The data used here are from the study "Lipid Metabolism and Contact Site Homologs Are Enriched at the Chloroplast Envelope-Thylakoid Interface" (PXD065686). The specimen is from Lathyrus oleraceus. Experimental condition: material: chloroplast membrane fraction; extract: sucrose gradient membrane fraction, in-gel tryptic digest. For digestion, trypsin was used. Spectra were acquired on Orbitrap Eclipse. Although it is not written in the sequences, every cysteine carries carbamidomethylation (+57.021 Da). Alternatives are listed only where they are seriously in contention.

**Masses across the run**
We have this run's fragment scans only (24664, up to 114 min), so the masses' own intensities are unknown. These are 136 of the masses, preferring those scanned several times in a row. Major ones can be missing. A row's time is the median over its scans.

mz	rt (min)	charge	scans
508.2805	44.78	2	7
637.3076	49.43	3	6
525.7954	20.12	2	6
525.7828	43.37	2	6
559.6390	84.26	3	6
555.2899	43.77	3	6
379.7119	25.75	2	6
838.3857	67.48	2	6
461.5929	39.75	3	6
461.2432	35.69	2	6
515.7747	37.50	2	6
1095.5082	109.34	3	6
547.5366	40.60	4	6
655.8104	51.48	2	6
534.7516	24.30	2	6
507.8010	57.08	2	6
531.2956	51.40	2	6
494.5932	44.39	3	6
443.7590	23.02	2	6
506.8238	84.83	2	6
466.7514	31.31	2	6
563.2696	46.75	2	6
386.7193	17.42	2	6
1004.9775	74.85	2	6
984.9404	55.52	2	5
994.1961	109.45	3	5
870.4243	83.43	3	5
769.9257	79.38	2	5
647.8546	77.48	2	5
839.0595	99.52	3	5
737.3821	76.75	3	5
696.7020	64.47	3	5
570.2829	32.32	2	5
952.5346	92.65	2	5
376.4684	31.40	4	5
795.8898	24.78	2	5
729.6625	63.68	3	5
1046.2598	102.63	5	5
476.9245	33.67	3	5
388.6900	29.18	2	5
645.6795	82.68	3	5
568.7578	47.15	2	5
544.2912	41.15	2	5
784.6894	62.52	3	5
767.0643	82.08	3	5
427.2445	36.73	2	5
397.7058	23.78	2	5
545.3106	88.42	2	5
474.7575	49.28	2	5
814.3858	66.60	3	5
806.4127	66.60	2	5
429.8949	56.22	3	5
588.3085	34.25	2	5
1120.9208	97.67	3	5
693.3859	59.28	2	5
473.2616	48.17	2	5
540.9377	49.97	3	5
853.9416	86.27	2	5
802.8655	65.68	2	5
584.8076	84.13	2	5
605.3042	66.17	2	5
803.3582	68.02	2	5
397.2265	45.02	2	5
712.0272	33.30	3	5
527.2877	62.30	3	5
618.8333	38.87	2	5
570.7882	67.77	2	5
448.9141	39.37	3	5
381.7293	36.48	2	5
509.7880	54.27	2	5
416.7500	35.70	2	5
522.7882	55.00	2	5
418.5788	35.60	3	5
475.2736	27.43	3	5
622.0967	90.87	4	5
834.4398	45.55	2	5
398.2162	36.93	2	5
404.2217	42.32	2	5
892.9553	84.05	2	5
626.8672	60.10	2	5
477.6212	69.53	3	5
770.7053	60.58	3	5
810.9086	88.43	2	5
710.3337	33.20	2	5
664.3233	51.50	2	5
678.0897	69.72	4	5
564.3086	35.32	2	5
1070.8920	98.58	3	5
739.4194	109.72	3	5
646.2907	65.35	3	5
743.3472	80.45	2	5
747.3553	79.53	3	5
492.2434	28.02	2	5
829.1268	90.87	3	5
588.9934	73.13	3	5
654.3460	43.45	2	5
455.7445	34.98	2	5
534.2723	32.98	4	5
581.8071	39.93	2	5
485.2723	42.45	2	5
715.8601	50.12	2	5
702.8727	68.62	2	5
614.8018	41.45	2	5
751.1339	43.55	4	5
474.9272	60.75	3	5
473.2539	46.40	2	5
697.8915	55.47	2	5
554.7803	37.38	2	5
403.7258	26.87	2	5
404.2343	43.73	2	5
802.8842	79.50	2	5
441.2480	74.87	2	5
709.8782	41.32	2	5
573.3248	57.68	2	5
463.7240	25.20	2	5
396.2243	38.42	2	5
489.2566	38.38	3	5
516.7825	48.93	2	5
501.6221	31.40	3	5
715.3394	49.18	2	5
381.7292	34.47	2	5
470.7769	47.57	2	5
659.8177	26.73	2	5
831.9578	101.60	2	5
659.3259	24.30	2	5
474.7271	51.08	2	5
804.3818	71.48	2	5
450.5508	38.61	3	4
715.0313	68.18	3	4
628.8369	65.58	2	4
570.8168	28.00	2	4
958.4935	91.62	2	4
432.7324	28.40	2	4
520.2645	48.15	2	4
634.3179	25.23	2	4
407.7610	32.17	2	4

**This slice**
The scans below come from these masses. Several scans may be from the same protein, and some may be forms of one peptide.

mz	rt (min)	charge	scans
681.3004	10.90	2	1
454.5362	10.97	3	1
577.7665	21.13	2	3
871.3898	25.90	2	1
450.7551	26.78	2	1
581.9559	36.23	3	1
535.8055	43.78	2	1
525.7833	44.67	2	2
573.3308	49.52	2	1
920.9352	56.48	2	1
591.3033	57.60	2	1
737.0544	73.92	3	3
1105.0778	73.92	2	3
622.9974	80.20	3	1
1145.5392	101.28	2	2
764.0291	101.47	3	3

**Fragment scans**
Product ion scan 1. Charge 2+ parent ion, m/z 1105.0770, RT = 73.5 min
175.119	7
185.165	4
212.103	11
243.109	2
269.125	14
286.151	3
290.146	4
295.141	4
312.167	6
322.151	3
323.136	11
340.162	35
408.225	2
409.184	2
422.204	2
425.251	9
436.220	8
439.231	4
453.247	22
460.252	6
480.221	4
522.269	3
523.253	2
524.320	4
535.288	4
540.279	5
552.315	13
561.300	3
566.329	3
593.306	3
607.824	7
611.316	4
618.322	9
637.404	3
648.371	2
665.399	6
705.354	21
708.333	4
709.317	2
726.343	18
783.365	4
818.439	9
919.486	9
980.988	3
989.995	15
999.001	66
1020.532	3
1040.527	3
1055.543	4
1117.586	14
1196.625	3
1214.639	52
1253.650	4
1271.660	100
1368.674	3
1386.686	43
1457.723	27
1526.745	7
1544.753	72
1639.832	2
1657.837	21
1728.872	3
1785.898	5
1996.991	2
Assigned peaks: {"y1": 175.12, "a2": 185.17, "internal PN": 212.10, "internal NGA": 243.11, "internal PNG": 269.13, "y2": 290.15, "internal PNGA": 340.16, "internal PNGAI": 453.25, "y4": 460.25, "a6": 524.32, "b6-NH3": 535.29, "internal PNGAIS": 540.28, "b6": 552.32, "y5": 561.30, "y12++": 607.82, "y6": 618.32, "a7": 637.40, "b7-NH3": 648.37, "b7": 665.40, "y7": 705.35, "y8": 818.44, "y9": 919.49, "y21-H2O++": 990.00, "y21++": 999.00, "y10": 1020.53, "y22++": 1055.54, "y11": 1117.59, "y12-H2O": 1196.63, "y12": 1214.64, "y13-H2O": 1253.65, "y13": 1271.66, "y14-H2O": 1368.67, "y14": 1386.69, "y15": 1457.72, "y16-H2O": 1526.75, "y16": 1544.75, "y17-H2O": 1639.83, "y17": 1657.84, "y18": 1728.87, "y19": 1785.90, "y21": 1996.99}
Peptide call: VLPNGAISADGPPTTLSGTGIDR (0.99)

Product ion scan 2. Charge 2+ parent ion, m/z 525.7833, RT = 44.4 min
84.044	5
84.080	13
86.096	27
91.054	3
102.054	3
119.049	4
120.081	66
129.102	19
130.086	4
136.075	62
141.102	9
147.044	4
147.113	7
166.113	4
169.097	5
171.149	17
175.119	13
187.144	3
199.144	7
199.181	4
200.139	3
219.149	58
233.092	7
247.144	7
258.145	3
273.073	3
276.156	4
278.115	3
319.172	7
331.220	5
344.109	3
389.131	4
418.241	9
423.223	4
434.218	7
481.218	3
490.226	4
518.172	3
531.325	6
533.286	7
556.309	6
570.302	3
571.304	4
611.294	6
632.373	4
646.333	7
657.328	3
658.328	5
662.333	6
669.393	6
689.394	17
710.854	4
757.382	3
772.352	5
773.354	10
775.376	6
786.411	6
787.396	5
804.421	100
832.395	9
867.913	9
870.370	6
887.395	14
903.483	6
Assigned peaks: {"immonium L/I": 86.10, "immonium F": 120.08, "y1": 175.12, "a2": 219.15, "b2": 247.14, "y3": 319.17, "y4": 418.24, "y5": 531.33, "y6": 632.37, "y7": 689.39, "y8-H2O": 786.41, "y8-NH3": 787.40, "y8": 804.42, "y9": 903.48}
Peptide call: FVN(+0.98)GTIVGSR (0.99)

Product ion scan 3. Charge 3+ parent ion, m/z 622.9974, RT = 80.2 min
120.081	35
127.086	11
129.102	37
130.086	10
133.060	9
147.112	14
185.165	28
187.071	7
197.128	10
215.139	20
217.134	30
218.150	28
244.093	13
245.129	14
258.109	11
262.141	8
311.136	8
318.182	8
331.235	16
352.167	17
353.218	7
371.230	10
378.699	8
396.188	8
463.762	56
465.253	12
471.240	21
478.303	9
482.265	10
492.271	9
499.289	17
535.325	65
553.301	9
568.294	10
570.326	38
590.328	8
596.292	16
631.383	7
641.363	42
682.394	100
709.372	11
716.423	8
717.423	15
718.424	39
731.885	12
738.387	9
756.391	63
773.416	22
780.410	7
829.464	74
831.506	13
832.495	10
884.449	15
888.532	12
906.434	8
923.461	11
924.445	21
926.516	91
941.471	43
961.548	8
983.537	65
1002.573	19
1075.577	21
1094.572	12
Assigned peaks: {"immonium F": 120.08, "y1-H2O": 129.10, "y1-NH3": 130.09, "y1": 147.11, "internal AD": 187.07, "internal PF-CO": 217.13, "y2": 218.15, "internal DQ": 244.09, "internal PF": 245.13, "internal EQ": 258.11, "internal GFI": 318.18, "y3": 331.24, "internal FFG": 352.17, "b3-H2O": 353.22, "b3": 371.23, "b7++": 378.70, "y8++": 463.76, "internal FGFI": 465.25, "b9++": 471.24, "y4": 478.30, "b4-NH3": 482.27, "y9++": 492.27, "b4": 499.29, "y5": 535.33, "b5-NH3": 553.30, "b5": 570.33, "internal PFFGF": 596.29, "b6": 641.36, "y6": 682.39, "internal PFFGFI": 709.37, "b7-H2O": 738.39, "b7": 756.39, "y7": 829.46, "b8": 884.45, "b9-H2O": 923.46, "b9-NH3": 924.45, "y8": 926.52, "b9": 941.47, "y9": 983.54, "y10-NH3": 1094.57}
Peptide call: KLEQAADQGPFFGFIAK (0.99)

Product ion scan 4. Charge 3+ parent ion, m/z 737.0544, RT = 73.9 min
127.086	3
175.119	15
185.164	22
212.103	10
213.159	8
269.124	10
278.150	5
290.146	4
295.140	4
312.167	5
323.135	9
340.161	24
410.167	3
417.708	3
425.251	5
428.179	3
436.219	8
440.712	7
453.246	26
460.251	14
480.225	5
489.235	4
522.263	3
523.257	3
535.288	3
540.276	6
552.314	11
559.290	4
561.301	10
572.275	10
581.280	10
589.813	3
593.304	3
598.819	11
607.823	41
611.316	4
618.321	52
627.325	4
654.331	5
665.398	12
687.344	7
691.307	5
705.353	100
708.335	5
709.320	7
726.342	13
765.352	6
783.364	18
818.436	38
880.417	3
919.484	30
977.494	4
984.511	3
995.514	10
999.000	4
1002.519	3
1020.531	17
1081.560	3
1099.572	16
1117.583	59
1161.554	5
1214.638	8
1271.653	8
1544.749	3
The same neutral mass as scan 1, at another charge and at about the same time. Shared peaks include that scan's y9, y10, y11, y12, y12++, y13, y16 and y21++.
Assigned peaks: {"y1": 175.12, "a2": 185.16, "internal PN": 212.10, "b2": 213.16, "internal PNG": 269.12, "y2": 290.15, "internal PNGA": 340.16, "internal PNGAI": 453.25, "y4": 460.25, "b6-NH3": 535.29, "internal PNGAIS": 540.28, "b6": 552.31, "y11++": 559.29, "y5": 561.30, "y12-H2O++": 598.82, "y12++": 607.82, "y6": 618.32, "y13-H2O++": 627.33, "b7": 665.40, "y7-H2O": 687.34, "y7": 705.35, "y8": 818.44, "y9": 919.48, "b11": 995.51, "y21++": 999.00, "y10-H2O": 1002.52, "y10": 1020.53, "y11-H2O": 1099.57, "y11": 1117.58, "y12": 1214.64, "y13": 1271.65, "y16": 1544.75}
Peptide call: VLPNGAISADGPPTTLSGTGIDR (0.99)

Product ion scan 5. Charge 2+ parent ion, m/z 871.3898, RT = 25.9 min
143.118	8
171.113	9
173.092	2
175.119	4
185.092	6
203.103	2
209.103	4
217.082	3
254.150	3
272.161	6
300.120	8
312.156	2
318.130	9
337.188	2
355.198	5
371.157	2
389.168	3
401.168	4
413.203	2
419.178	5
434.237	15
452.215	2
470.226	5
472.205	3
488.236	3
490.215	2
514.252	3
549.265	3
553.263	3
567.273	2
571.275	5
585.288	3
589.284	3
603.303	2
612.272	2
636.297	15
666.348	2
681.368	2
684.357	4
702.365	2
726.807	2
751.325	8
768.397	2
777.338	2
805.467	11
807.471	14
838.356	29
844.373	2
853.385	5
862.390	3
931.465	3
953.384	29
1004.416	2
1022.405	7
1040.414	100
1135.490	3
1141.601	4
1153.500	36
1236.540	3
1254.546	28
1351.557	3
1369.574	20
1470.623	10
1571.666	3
Assigned peaks: {"a2": 143.12, "b2": 171.11, "internal AT": 173.09, "y1": 175.12, "internal TT-H2O": 185.09, "internal TT": 203.10, "internal TD": 217.08, "b3-H2O": 254.15, "b3": 272.16, "internal TTD-H2O": 300.12, "internal TTD": 318.13, "b4-H2O": 355.20, "internal ATTD": 389.17, "internal TTDT": 419.18, "y4": 434.24, "b5-H2O": 470.23, "b5": 488.24, "y5": 549.27, "b6-H2O": 571.28, "b6": 589.28, "y6": 636.30, "b7-H2O": 684.36, "b7": 702.37, "y14-H2O++": 726.81, "y7": 751.33, "y15-H2O++": 777.34, "y8": 838.36, "p-H2O++": 862.39, "y9": 953.38, "y10-H2O": 1022.41, "y10": 1040.41, "y11-H2O": 1135.49, "y11": 1153.50, "y12-H2O": 1236.54, "y12": 1254.55, "y13-H2O": 1351.56, "y13": 1369.57, "y14": 1470.62, "y15": 1571.67}
Peptide call: VATTDTLSDSDSDSTAR (0.99)

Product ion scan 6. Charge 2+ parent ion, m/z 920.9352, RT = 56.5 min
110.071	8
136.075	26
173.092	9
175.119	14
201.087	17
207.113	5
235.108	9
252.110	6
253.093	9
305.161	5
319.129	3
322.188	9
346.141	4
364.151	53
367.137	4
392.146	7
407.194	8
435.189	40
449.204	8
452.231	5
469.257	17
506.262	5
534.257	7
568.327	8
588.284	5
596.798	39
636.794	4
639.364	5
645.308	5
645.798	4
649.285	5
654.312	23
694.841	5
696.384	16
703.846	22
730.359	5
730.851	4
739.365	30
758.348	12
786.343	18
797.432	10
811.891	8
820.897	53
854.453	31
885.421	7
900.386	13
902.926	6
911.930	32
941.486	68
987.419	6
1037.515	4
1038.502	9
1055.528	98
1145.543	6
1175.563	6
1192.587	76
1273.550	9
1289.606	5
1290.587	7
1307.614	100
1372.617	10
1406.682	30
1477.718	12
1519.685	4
Assigned peaks: {"immonium H": 110.07, "immonium Y": 136.08, "a2": 173.09, "y1": 175.12, "b2": 201.09, "internal YA-CO": 207.11, "internal YA": 235.11, "internal HN": 252.11, "internal DH": 253.09, "y2-NH3": 305.16, "y2": 322.19, "b3-H2O": 346.14, "b3": 364.15, "internal DHN": 367.14, "a4": 407.19, "b4": 435.19, "internal YAVD": 449.20, "y3-NH3": 452.23, "y3": 469.26, "a5": 506.26, "b5": 534.26, "y4": 568.33, "y11-NH3++": 588.28, "y11++": 596.80, "y5": 639.36, "y12-H2O++": 645.31, "y12-NH3++": 645.80, "b6": 649.29, "y12++": 654.31, "y13-H2O++": 694.84, "y6": 696.38, "y13++": 703.85, "y14-H2O++": 730.36, "y14-NH3++": 730.85, "y14++": 739.37, "a7": 758.35, "b7": 786.34, "y7": 797.43, "y15-H2O++": 811.89, "y15++": 820.90, "y8": 854.45, "y16++": 885.42, "b8": 900.39, "p-H2O++": 911.93, "y9": 941.49, "b9": 987.42, "y10-H2O": 1037.52, "y10-NH3": 1038.50, "y10": 1055.53, "y11-NH3": 1175.56, "y11": 1192.59, "b13": 1273.55, "y12-H2O": 1289.61, "y12-NH3": 1290.59, "y12": 1307.61, "b14": 1372.62, "y13": 1406.68, "y14": 1477.72, "b15": 1519.69}
Peptide call: AEYAVDHNSGTGAVFFR (0.99)

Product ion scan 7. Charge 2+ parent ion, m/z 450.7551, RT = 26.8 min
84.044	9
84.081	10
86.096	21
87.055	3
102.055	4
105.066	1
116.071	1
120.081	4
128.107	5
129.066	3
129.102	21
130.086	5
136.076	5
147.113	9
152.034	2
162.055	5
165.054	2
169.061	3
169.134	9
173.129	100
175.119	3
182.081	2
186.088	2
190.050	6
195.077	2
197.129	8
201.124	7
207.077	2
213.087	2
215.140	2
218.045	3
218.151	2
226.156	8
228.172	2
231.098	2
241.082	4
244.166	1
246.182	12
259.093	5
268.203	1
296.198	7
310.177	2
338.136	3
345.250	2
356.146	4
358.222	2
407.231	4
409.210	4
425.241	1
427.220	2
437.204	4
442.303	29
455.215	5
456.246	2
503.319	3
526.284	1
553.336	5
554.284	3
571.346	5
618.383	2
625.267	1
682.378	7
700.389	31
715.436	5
Assigned peaks: {"immonium E-H2O": 84.04, "immonium K-NH3": 84.08, "immonium L/I": 86.10, "immonium E": 102.06, "y1-H2O": 129.10, "y1-NH3": 130.09, "y1": 147.11, "internal PV-CO": 169.13, "a2": 173.13, "internal PV": 197.13, "b2": 201.12, "y2-H2O": 228.17, "internal EE-CO": 231.10, "internal EE-H2O": 241.08, "y2": 246.18, "internal EE": 259.09, "internal PVV": 296.20, "internal EEP-H2O": 338.14, "y3": 345.25, "internal EEP": 356.15, "internal EPVV": 425.24, "y4": 442.30, "internal EEPV": 455.22, "y5-H2O": 553.34, "y5": 571.35, "y6-H2O": 682.38, "y6": 700.39}
Peptide call: SIEEPVVK (0.99)

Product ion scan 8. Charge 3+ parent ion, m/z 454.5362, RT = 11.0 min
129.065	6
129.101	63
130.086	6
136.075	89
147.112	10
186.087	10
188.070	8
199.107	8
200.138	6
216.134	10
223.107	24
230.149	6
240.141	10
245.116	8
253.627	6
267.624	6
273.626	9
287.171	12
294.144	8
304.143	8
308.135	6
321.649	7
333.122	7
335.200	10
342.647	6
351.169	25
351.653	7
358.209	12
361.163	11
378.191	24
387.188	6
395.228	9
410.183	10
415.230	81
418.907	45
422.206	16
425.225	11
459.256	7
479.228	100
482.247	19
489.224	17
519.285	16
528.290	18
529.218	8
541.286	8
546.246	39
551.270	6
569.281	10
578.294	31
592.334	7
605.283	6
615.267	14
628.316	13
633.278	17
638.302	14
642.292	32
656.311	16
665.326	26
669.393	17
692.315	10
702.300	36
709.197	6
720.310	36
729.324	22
Assigned peaks: {"internal GA": 129.07, "y1-H2O": 129.10, "y1-NH3": 130.09, "immonium Y": 136.08, "y1": 147.11, "internal GQ": 186.09, "y2-CH4SO": 230.15, "b4++": 245.12, "b5++": 273.63, "y3-CH4SO": 287.17, "b2": 304.14, "b6-H2O++": 308.14, "y6++": 321.65, "internal M(+15.99)GQ": 333.12, "y3": 351.17, "b7-H2O++": 351.65, "y4-CH4SO": 358.21, "b3": 361.16, "y5-CH4SO": 415.23, "y4": 422.21, "b4-CH4SO": 425.23, "y5": 479.23, "b5-CH4SO": 482.25, "b4": 489.22, "b5-NH3": 529.22, "b5": 546.25, "b6-CH4SO": 569.28, "y6-CH4SO": 578.29, "a6": 605.28, "b6-H2O": 615.27, "b6": 633.28, "y6": 642.29, "b7-CH4SO": 656.31, "y7-CH4SO": 665.33, "a7": 692.32, "b7-H2O": 702.30, "b7": 720.31, "y7": 729.32}
Peptide call: RM(+15.99)GQGSSYGAGM(+15.99)K (0.99)

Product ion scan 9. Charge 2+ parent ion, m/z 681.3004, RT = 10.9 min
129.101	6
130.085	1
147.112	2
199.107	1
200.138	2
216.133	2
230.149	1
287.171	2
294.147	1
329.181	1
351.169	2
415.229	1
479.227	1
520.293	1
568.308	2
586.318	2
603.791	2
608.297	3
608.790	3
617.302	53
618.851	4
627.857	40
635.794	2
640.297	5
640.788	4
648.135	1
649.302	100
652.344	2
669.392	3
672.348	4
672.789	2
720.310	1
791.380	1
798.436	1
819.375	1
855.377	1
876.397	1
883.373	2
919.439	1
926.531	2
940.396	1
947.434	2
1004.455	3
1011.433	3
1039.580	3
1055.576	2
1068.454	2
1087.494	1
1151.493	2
Same neutral mass as scan 8, at another charge and at about the same time. Recurring here: scan 8's b7, y1, y3 and y5.
Assigned peaks: {"y1-H2O": 129.10, "y1-NH3": 130.09, "y1": 147.11, "y2-CH4SO": 230.15, "y3-CH4SO": 287.17, "y2": 294.15, "y3": 351.17, "y5-CH4SO": 415.23, "y5": 479.23, "p-CH4SO++": 649.30, "p-NH3++": 672.79, "b7": 720.31, "b8-CH4SO": 819.38, "a8": 855.38, "b9-CH4SO": 876.40, "b8": 883.37, "b9": 940.40, "b10-CH4SO": 947.43, "b11-CH4SO": 1004.46, "b10": 1011.43, "b11": 1068.45, "b12-CH4SO": 1151.49}
Peptide call: RM(+15.99)GQGSSYGAGM(+15.99)K (0.90)

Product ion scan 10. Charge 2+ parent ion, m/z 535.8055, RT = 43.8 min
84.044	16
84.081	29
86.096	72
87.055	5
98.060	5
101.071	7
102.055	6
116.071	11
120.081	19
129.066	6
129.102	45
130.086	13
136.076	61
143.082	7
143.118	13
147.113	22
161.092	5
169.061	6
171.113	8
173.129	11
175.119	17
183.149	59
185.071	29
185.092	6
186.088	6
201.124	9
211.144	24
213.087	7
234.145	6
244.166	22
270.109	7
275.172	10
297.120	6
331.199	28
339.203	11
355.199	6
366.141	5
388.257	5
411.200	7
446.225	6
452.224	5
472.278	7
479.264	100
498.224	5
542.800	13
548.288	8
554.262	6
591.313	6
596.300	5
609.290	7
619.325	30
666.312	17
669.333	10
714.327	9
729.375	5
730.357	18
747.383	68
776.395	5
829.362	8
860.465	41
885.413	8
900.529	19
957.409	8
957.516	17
Assigned peaks: {"immonium Q-NH3": 84.04, "immonium K-NH3": 84.08, "immonium L/I": 86.10, "immonium Q": 101.07, "internal GA": 129.07, "y1-H2O": 129.10, "y1-NH3": 130.09, "internal IG-CO": 143.12, "y1": 147.11, "internal IG": 171.11, "a2": 183.15, "y2-NH3": 201.12, "b2": 211.14, "y3": 275.17, "internal PIQ": 339.20, "y4": 388.26, "y9++": 479.26, "y5": 548.29, "y6": 619.33, "y7-NH3": 730.36, "y7": 747.38, "y8": 860.47, "y9": 957.52}
Peptide call: IPIQACIGAK (0.99)

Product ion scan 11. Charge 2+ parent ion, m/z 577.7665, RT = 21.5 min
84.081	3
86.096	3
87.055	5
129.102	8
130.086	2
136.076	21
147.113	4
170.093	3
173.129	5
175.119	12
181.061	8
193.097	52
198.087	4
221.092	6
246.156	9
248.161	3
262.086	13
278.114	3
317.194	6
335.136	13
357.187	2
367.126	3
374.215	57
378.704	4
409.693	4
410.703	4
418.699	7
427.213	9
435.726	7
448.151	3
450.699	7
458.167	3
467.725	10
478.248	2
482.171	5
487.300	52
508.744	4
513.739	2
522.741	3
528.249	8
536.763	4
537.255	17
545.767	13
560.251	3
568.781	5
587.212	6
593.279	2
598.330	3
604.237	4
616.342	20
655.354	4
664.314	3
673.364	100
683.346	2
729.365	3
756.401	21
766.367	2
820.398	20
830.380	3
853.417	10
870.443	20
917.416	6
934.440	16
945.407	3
Assigned peaks: {"immonium L/I": 86.10, "immonium N": 87.06, "immonium Y": 136.08, "y1": 175.12, "a2": 193.10, "b2": 221.09, "y2": 246.16, "internal NM(+15.99)": 262.09, "internal YN": 278.11, "y3": 317.19, "b3": 335.14, "y4-NH3": 357.19, "y4": 374.22, "y8-CH4SO++": 378.70, "y8++": 410.70, "y9-CH4SO++": 435.73, "internal NM(+15.99)GE": 448.15, "y9++": 467.73, "b4": 482.17, "y5": 487.30, "p-CH4SO++": 545.77, "y6-H2O": 598.33, "b6-CH4SO": 604.24, "y6": 616.34, "y7-H2O": 655.35, "y7": 673.36, "y8-CH4SO": 756.40, "y8": 820.40, "y9-CH4SO": 870.44, "y9-NH3": 917.42, "y9": 934.44}
Peptide call: GYNM(+15.99)GEIGAAR (0.99)

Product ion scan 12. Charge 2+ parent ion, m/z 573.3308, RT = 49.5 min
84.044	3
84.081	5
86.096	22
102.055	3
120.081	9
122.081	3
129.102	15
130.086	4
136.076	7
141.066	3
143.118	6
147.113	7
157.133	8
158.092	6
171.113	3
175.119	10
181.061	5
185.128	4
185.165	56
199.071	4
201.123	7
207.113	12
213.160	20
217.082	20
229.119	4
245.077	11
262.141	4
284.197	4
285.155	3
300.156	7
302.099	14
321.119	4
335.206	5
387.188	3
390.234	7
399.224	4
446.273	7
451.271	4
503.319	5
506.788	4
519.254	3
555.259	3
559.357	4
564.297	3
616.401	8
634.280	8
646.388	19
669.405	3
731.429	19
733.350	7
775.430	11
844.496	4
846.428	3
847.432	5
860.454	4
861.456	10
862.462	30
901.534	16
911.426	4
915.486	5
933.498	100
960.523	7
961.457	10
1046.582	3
Assigned peaks: {"immonium E-H2O": 84.04, "immonium L/I": 86.10, "immonium E": 102.06, "internal IA-CO": 157.13, "y1-NH3": 158.09, "y1": 175.12, "internal IA": 185.13, "a2": 185.17, "internal SE-H2O": 199.07, "internal SL": 201.12, "b2": 213.16, "internal SE": 217.08, "b3": 284.20, "y4": 446.27, "y5": 559.36, "y6": 646.39, "y7": 775.43, "y8": 862.46, "y9-H2O": 915.49, "y9": 933.50, "y10": 1046.58}
Peptide call: VIASESLSAIR (0.99)

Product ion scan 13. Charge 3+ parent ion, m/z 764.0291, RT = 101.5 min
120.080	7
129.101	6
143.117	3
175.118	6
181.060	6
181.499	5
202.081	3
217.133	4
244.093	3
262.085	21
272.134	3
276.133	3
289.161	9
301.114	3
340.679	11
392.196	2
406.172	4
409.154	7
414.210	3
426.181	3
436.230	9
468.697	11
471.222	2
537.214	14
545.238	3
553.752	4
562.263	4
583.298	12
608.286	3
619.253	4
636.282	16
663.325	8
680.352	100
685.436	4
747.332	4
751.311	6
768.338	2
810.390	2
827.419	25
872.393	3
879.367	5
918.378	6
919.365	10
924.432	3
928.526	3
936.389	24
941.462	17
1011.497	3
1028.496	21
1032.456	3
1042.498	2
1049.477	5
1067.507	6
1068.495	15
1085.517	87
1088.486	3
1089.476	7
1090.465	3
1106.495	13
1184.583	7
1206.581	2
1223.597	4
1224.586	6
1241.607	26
Assigned peaks: {"immonium F": 120.08, "y1": 175.12, "internal SN": 202.08, "internal DQ": 244.09, "b2": 262.09, "y2-NH3": 272.13, "internal FQ": 276.13, "y2": 289.16, "internal DQG": 301.11, "y5++": 340.68, "internal FPF": 392.20, "internal GSNF": 406.17, "b3": 409.15, "y6++": 414.21, "y3": 436.23, "internal QVDQ": 471.22, "b4": 537.21, "y4": 583.30, "a5": 608.29, "b5-NH3": 619.25, "b5": 636.28, "y5-NH3": 663.33, "y5": 680.35, "b6": 751.31, "y6-NH3": 810.39, "y6": 827.42, "b8-CH4SO": 872.39, "b7": 879.37, "b8-H2O": 918.38, "b8-NH3": 919.37, "y7-NH3": 924.43, "b8": 936.39, "y7": 941.46, "y8": 1028.50, "b10-CH4SO": 1042.50, "b9": 1049.48, "y9-H2O": 1067.51, "y9-NH3": 1068.50, "y9": 1085.52, "b10-H2O": 1088.49, "b10-NH3": 1089.48, "b10": 1106.50, "y10": 1184.58, "y11-H2O": 1223.60, "y11-NH3": 1224.59, "y11": 1241.61}
Peptide call: NM(+15.99)FQVDQGLGVGSNFPFFNR (0.99)

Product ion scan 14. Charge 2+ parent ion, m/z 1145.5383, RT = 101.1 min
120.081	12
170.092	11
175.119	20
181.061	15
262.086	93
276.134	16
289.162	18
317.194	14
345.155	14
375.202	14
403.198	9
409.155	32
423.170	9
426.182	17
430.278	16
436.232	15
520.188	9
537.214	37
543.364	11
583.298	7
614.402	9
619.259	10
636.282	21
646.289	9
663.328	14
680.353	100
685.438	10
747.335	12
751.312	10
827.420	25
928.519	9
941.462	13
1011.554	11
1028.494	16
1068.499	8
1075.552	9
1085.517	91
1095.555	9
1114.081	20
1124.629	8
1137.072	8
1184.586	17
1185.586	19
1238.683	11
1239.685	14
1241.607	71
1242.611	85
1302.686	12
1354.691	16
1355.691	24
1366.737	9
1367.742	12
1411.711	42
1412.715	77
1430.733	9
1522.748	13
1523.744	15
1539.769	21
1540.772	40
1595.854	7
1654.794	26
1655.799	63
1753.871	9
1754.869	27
The same neutral mass as scan 13, at another charge and at about the same time. Shared peaks include scan 13's y4, y5, y6, y7, y8, y9, y10 and y11.
Assigned peaks: {"immonium F": 120.08, "y1": 175.12, "b2": 262.09, "internal FQ": 276.13, "y2": 289.16, "b3-CH4SO": 345.16, "internal FQV": 375.20, "b3": 409.16, "internal M(+15.99)FQ": 423.17, "y3": 436.23, "b4-NH3": 520.19, "b4": 537.21, "y4": 583.30, "b5-NH3": 619.26, "b5": 636.28, "y5-NH3": 663.33, "y5": 680.35, "b6": 751.31, "y6": 827.42, "y7": 941.46, "y8": 1028.49, "y9-NH3": 1068.50, "y9": 1085.52, "y10": 1184.59, "y10 isotope": 1185.59, "y11": 1241.61, "y11 isotope": 1242.61, "y12": 1354.69, "y12 isotope": 1355.69, "y13": 1411.71, "y14-NH3": 1522.75, "y14-NH3 isotope": 1523.74, "y14": 1539.77, "y15": 1654.79, "y16": 1753.87}
Peptide call: NM(+15.99)FQVDQGLGVGSNFPFFNR (0.99)

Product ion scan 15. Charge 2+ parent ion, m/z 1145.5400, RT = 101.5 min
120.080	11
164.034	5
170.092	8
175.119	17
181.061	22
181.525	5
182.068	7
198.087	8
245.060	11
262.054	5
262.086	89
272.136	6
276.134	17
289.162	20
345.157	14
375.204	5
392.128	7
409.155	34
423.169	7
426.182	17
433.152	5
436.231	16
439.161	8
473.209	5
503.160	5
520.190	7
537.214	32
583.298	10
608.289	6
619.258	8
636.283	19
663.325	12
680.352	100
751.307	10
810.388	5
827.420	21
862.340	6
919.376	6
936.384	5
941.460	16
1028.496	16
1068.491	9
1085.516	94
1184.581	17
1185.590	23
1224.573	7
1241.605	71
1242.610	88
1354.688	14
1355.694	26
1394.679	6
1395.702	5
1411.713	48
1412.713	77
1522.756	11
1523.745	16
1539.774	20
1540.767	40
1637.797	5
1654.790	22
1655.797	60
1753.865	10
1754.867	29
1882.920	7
The same neutral mass as scan 13, at another charge and at about the same time. The peaks in common include that scan's y4, y5, y6, y7, y8, y9, y10 and y11.
Assigned peaks: {"immonium F": 120.08, "y1": 175.12, "b2-CH4SO": 198.09, "b2-NH3": 245.06, "b2": 262.09, "y2-NH3": 272.14, "internal FQ": 276.13, "y2": 289.16, "b3-CH4SO": 345.16, "internal FQV": 375.20, "b3-NH3": 392.13, "b3": 409.16, "internal M(+15.99)FQ": 423.17, "y3": 436.23, "b4-NH3": 520.19, "b4": 537.21, "y4": 583.30, "a5": 608.29, "b5-NH3": 619.26, "b5": 636.28, "y5-NH3": 663.33, "y5": 680.35, "b6": 751.31, "y6-NH3": 810.39, "y6": 827.42, "b7-NH3": 862.34, "b8": 936.38, "y7": 941.46, "y8": 1028.50, "y9-NH3": 1068.49, "y9": 1085.52, "y10": 1184.58, "y10 isotope": 1185.59, "y11-NH3": 1224.57, "y11": 1241.61, "y11 isotope": 1242.61, "y12": 1354.69, "y13-NH3": 1394.68, "y13": 1411.71, "y13 isotope": 1412.71, "y14-NH3": 1522.76, "y14": 1539.77, "y15": 1654.79, "y16": 1753.87}
Peptide call: NM(+15.99)FQVDQGLGVGSNFPFFNR (0.99)

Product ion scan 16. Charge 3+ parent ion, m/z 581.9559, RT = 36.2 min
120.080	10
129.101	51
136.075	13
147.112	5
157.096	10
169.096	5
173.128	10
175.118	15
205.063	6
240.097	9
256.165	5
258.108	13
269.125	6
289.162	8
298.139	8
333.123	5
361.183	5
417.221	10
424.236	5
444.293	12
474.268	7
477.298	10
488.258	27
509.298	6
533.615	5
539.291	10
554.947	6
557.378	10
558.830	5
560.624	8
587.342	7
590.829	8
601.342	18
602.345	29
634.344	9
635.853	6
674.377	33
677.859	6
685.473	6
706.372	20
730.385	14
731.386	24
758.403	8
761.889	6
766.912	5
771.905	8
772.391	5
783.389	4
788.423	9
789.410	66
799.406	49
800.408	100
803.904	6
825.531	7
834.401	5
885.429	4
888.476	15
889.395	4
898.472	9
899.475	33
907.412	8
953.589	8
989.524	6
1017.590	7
Assigned peaks: {"immonium Y": 136.08, "y1": 175.12, "b2": 205.06, "b3-CH4SO": 269.13, "b3": 333.12, "y4": 444.29, "y10-CH4SO++": 477.30, "y10++": 509.30, "y5": 557.38, "y11-CH4SO++": 558.83, "p-CH4SO+++": 560.62, "y11++": 590.83, "y12-CH4SO++": 602.35, "y12++": 634.34, "y14-CH4SO++": 674.38, "y13++": 677.86, "y6": 685.47, "y14++": 706.37, "y15-NH3++": 761.89, "y8-CH4SO": 825.53, "y10-CH4SO": 953.59, "y10": 1017.59}
Peptide call: M(+15.99)GQGSSYGAGM(+15.99)KLGLVR (0.90)

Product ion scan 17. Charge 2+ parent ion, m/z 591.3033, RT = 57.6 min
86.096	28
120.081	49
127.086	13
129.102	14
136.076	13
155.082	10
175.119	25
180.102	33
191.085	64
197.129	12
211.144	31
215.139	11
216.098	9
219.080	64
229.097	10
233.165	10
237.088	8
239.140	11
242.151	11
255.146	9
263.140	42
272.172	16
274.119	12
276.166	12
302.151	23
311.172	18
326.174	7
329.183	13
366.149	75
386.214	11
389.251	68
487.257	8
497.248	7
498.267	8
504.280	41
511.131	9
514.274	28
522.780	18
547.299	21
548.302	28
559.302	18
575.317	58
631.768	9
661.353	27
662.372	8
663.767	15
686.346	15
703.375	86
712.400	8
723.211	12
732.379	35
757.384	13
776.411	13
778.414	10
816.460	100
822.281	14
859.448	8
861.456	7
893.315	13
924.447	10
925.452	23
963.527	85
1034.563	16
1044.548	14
Assigned peaks: {"immonium L/I": 86.10, "immonium F": 120.08, "b2-CH4SO": 155.08, "y1": 175.12, "a2": 191.09, "internal IT-H2O": 197.13, "internal IT": 215.14, "b2": 219.08, "internal LQ": 242.15, "y2": 276.17, "b3-CH4SO": 302.15, "b3": 366.15, "y3": 389.25, "y4-NH3": 487.26, "y4": 504.28, "p-CH4SO++": 559.30, "y5": 575.32, "y6-NH3": 686.35, "y6": 703.38, "y7": 816.46, "y8": 963.53, "y9": 1034.56}
Peptide call: M(+15.99)AFLQAN(+0.98)ITR (0.99)

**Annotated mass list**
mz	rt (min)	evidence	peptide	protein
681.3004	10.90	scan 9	RM(+15.99)GQGSSYGAGM(+15.99)K	TOC75
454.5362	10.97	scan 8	RM(+15.99)GQGSSYGAGM(+15.99)K	TOC75
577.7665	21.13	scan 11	GYNM(+15.99)GEIGAAR	TOC75
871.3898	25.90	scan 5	VATTDTLSDSDSDSTAR	Translation factor GUF1 homolog, chloroplastic (A0A9D4WN80)
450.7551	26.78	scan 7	SIEEPVVK	Translation factor GUF1 homolog, chloroplastic (A0A9D4WN80)
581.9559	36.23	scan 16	M(+15.99)GQGSSYGAGM(+15.99)KLGLVR	TOC75
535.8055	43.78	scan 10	IPIQACIGAK	Translation factor GUF1 homolog, chloroplastic (A0A9D4WN80)
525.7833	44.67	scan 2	FVN(+0.98)GTIVGSR	TOC75
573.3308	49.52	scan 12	VIASESLSAIR	Translation factor GUF1 homolog, chloroplastic (A0A9D4WN80)
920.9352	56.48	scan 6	AEYAVDHNSGTGAVFFR	TOC75
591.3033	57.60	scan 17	M(+15.99)AFLQAN(+0.98)ITR	TOC75
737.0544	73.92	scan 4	VLPNGAISADGPPTTLSGTGIDR	TOC75
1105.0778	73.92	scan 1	VLPNGAISADGPPTTLSGTGIDR	TOC75
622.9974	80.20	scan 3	KLEQAADQGPFFGFIAK	Light-harvesting complex-like protein ohp2 (A0A9D5A721)
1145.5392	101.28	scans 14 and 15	NM(+15.99)FQVDQGLGVGSNFPFFNR	TOC75
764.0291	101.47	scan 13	NM(+15.99)FQVDQGLGVGSNFPFFNR	TOC75

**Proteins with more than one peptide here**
- Scans 1, 2, 4, 6, 8, 9, 11, 13, 14, 15, 16 and 17: 8 peptides of Protein TOC75, chloroplastic (TOC75, Q43715). These scans cover residues 595-627, 632-661, 716-726 and 770-804 of its 809 residues.
- Scans 5, 7, 10 and 12: 4 peptides of Translation factor GUF1 homolog, chloroplastic (KIW84_051871, A0A9D4WN80). These scans cover residues 65-81, 488-495 and 617-637 of its 690 residues.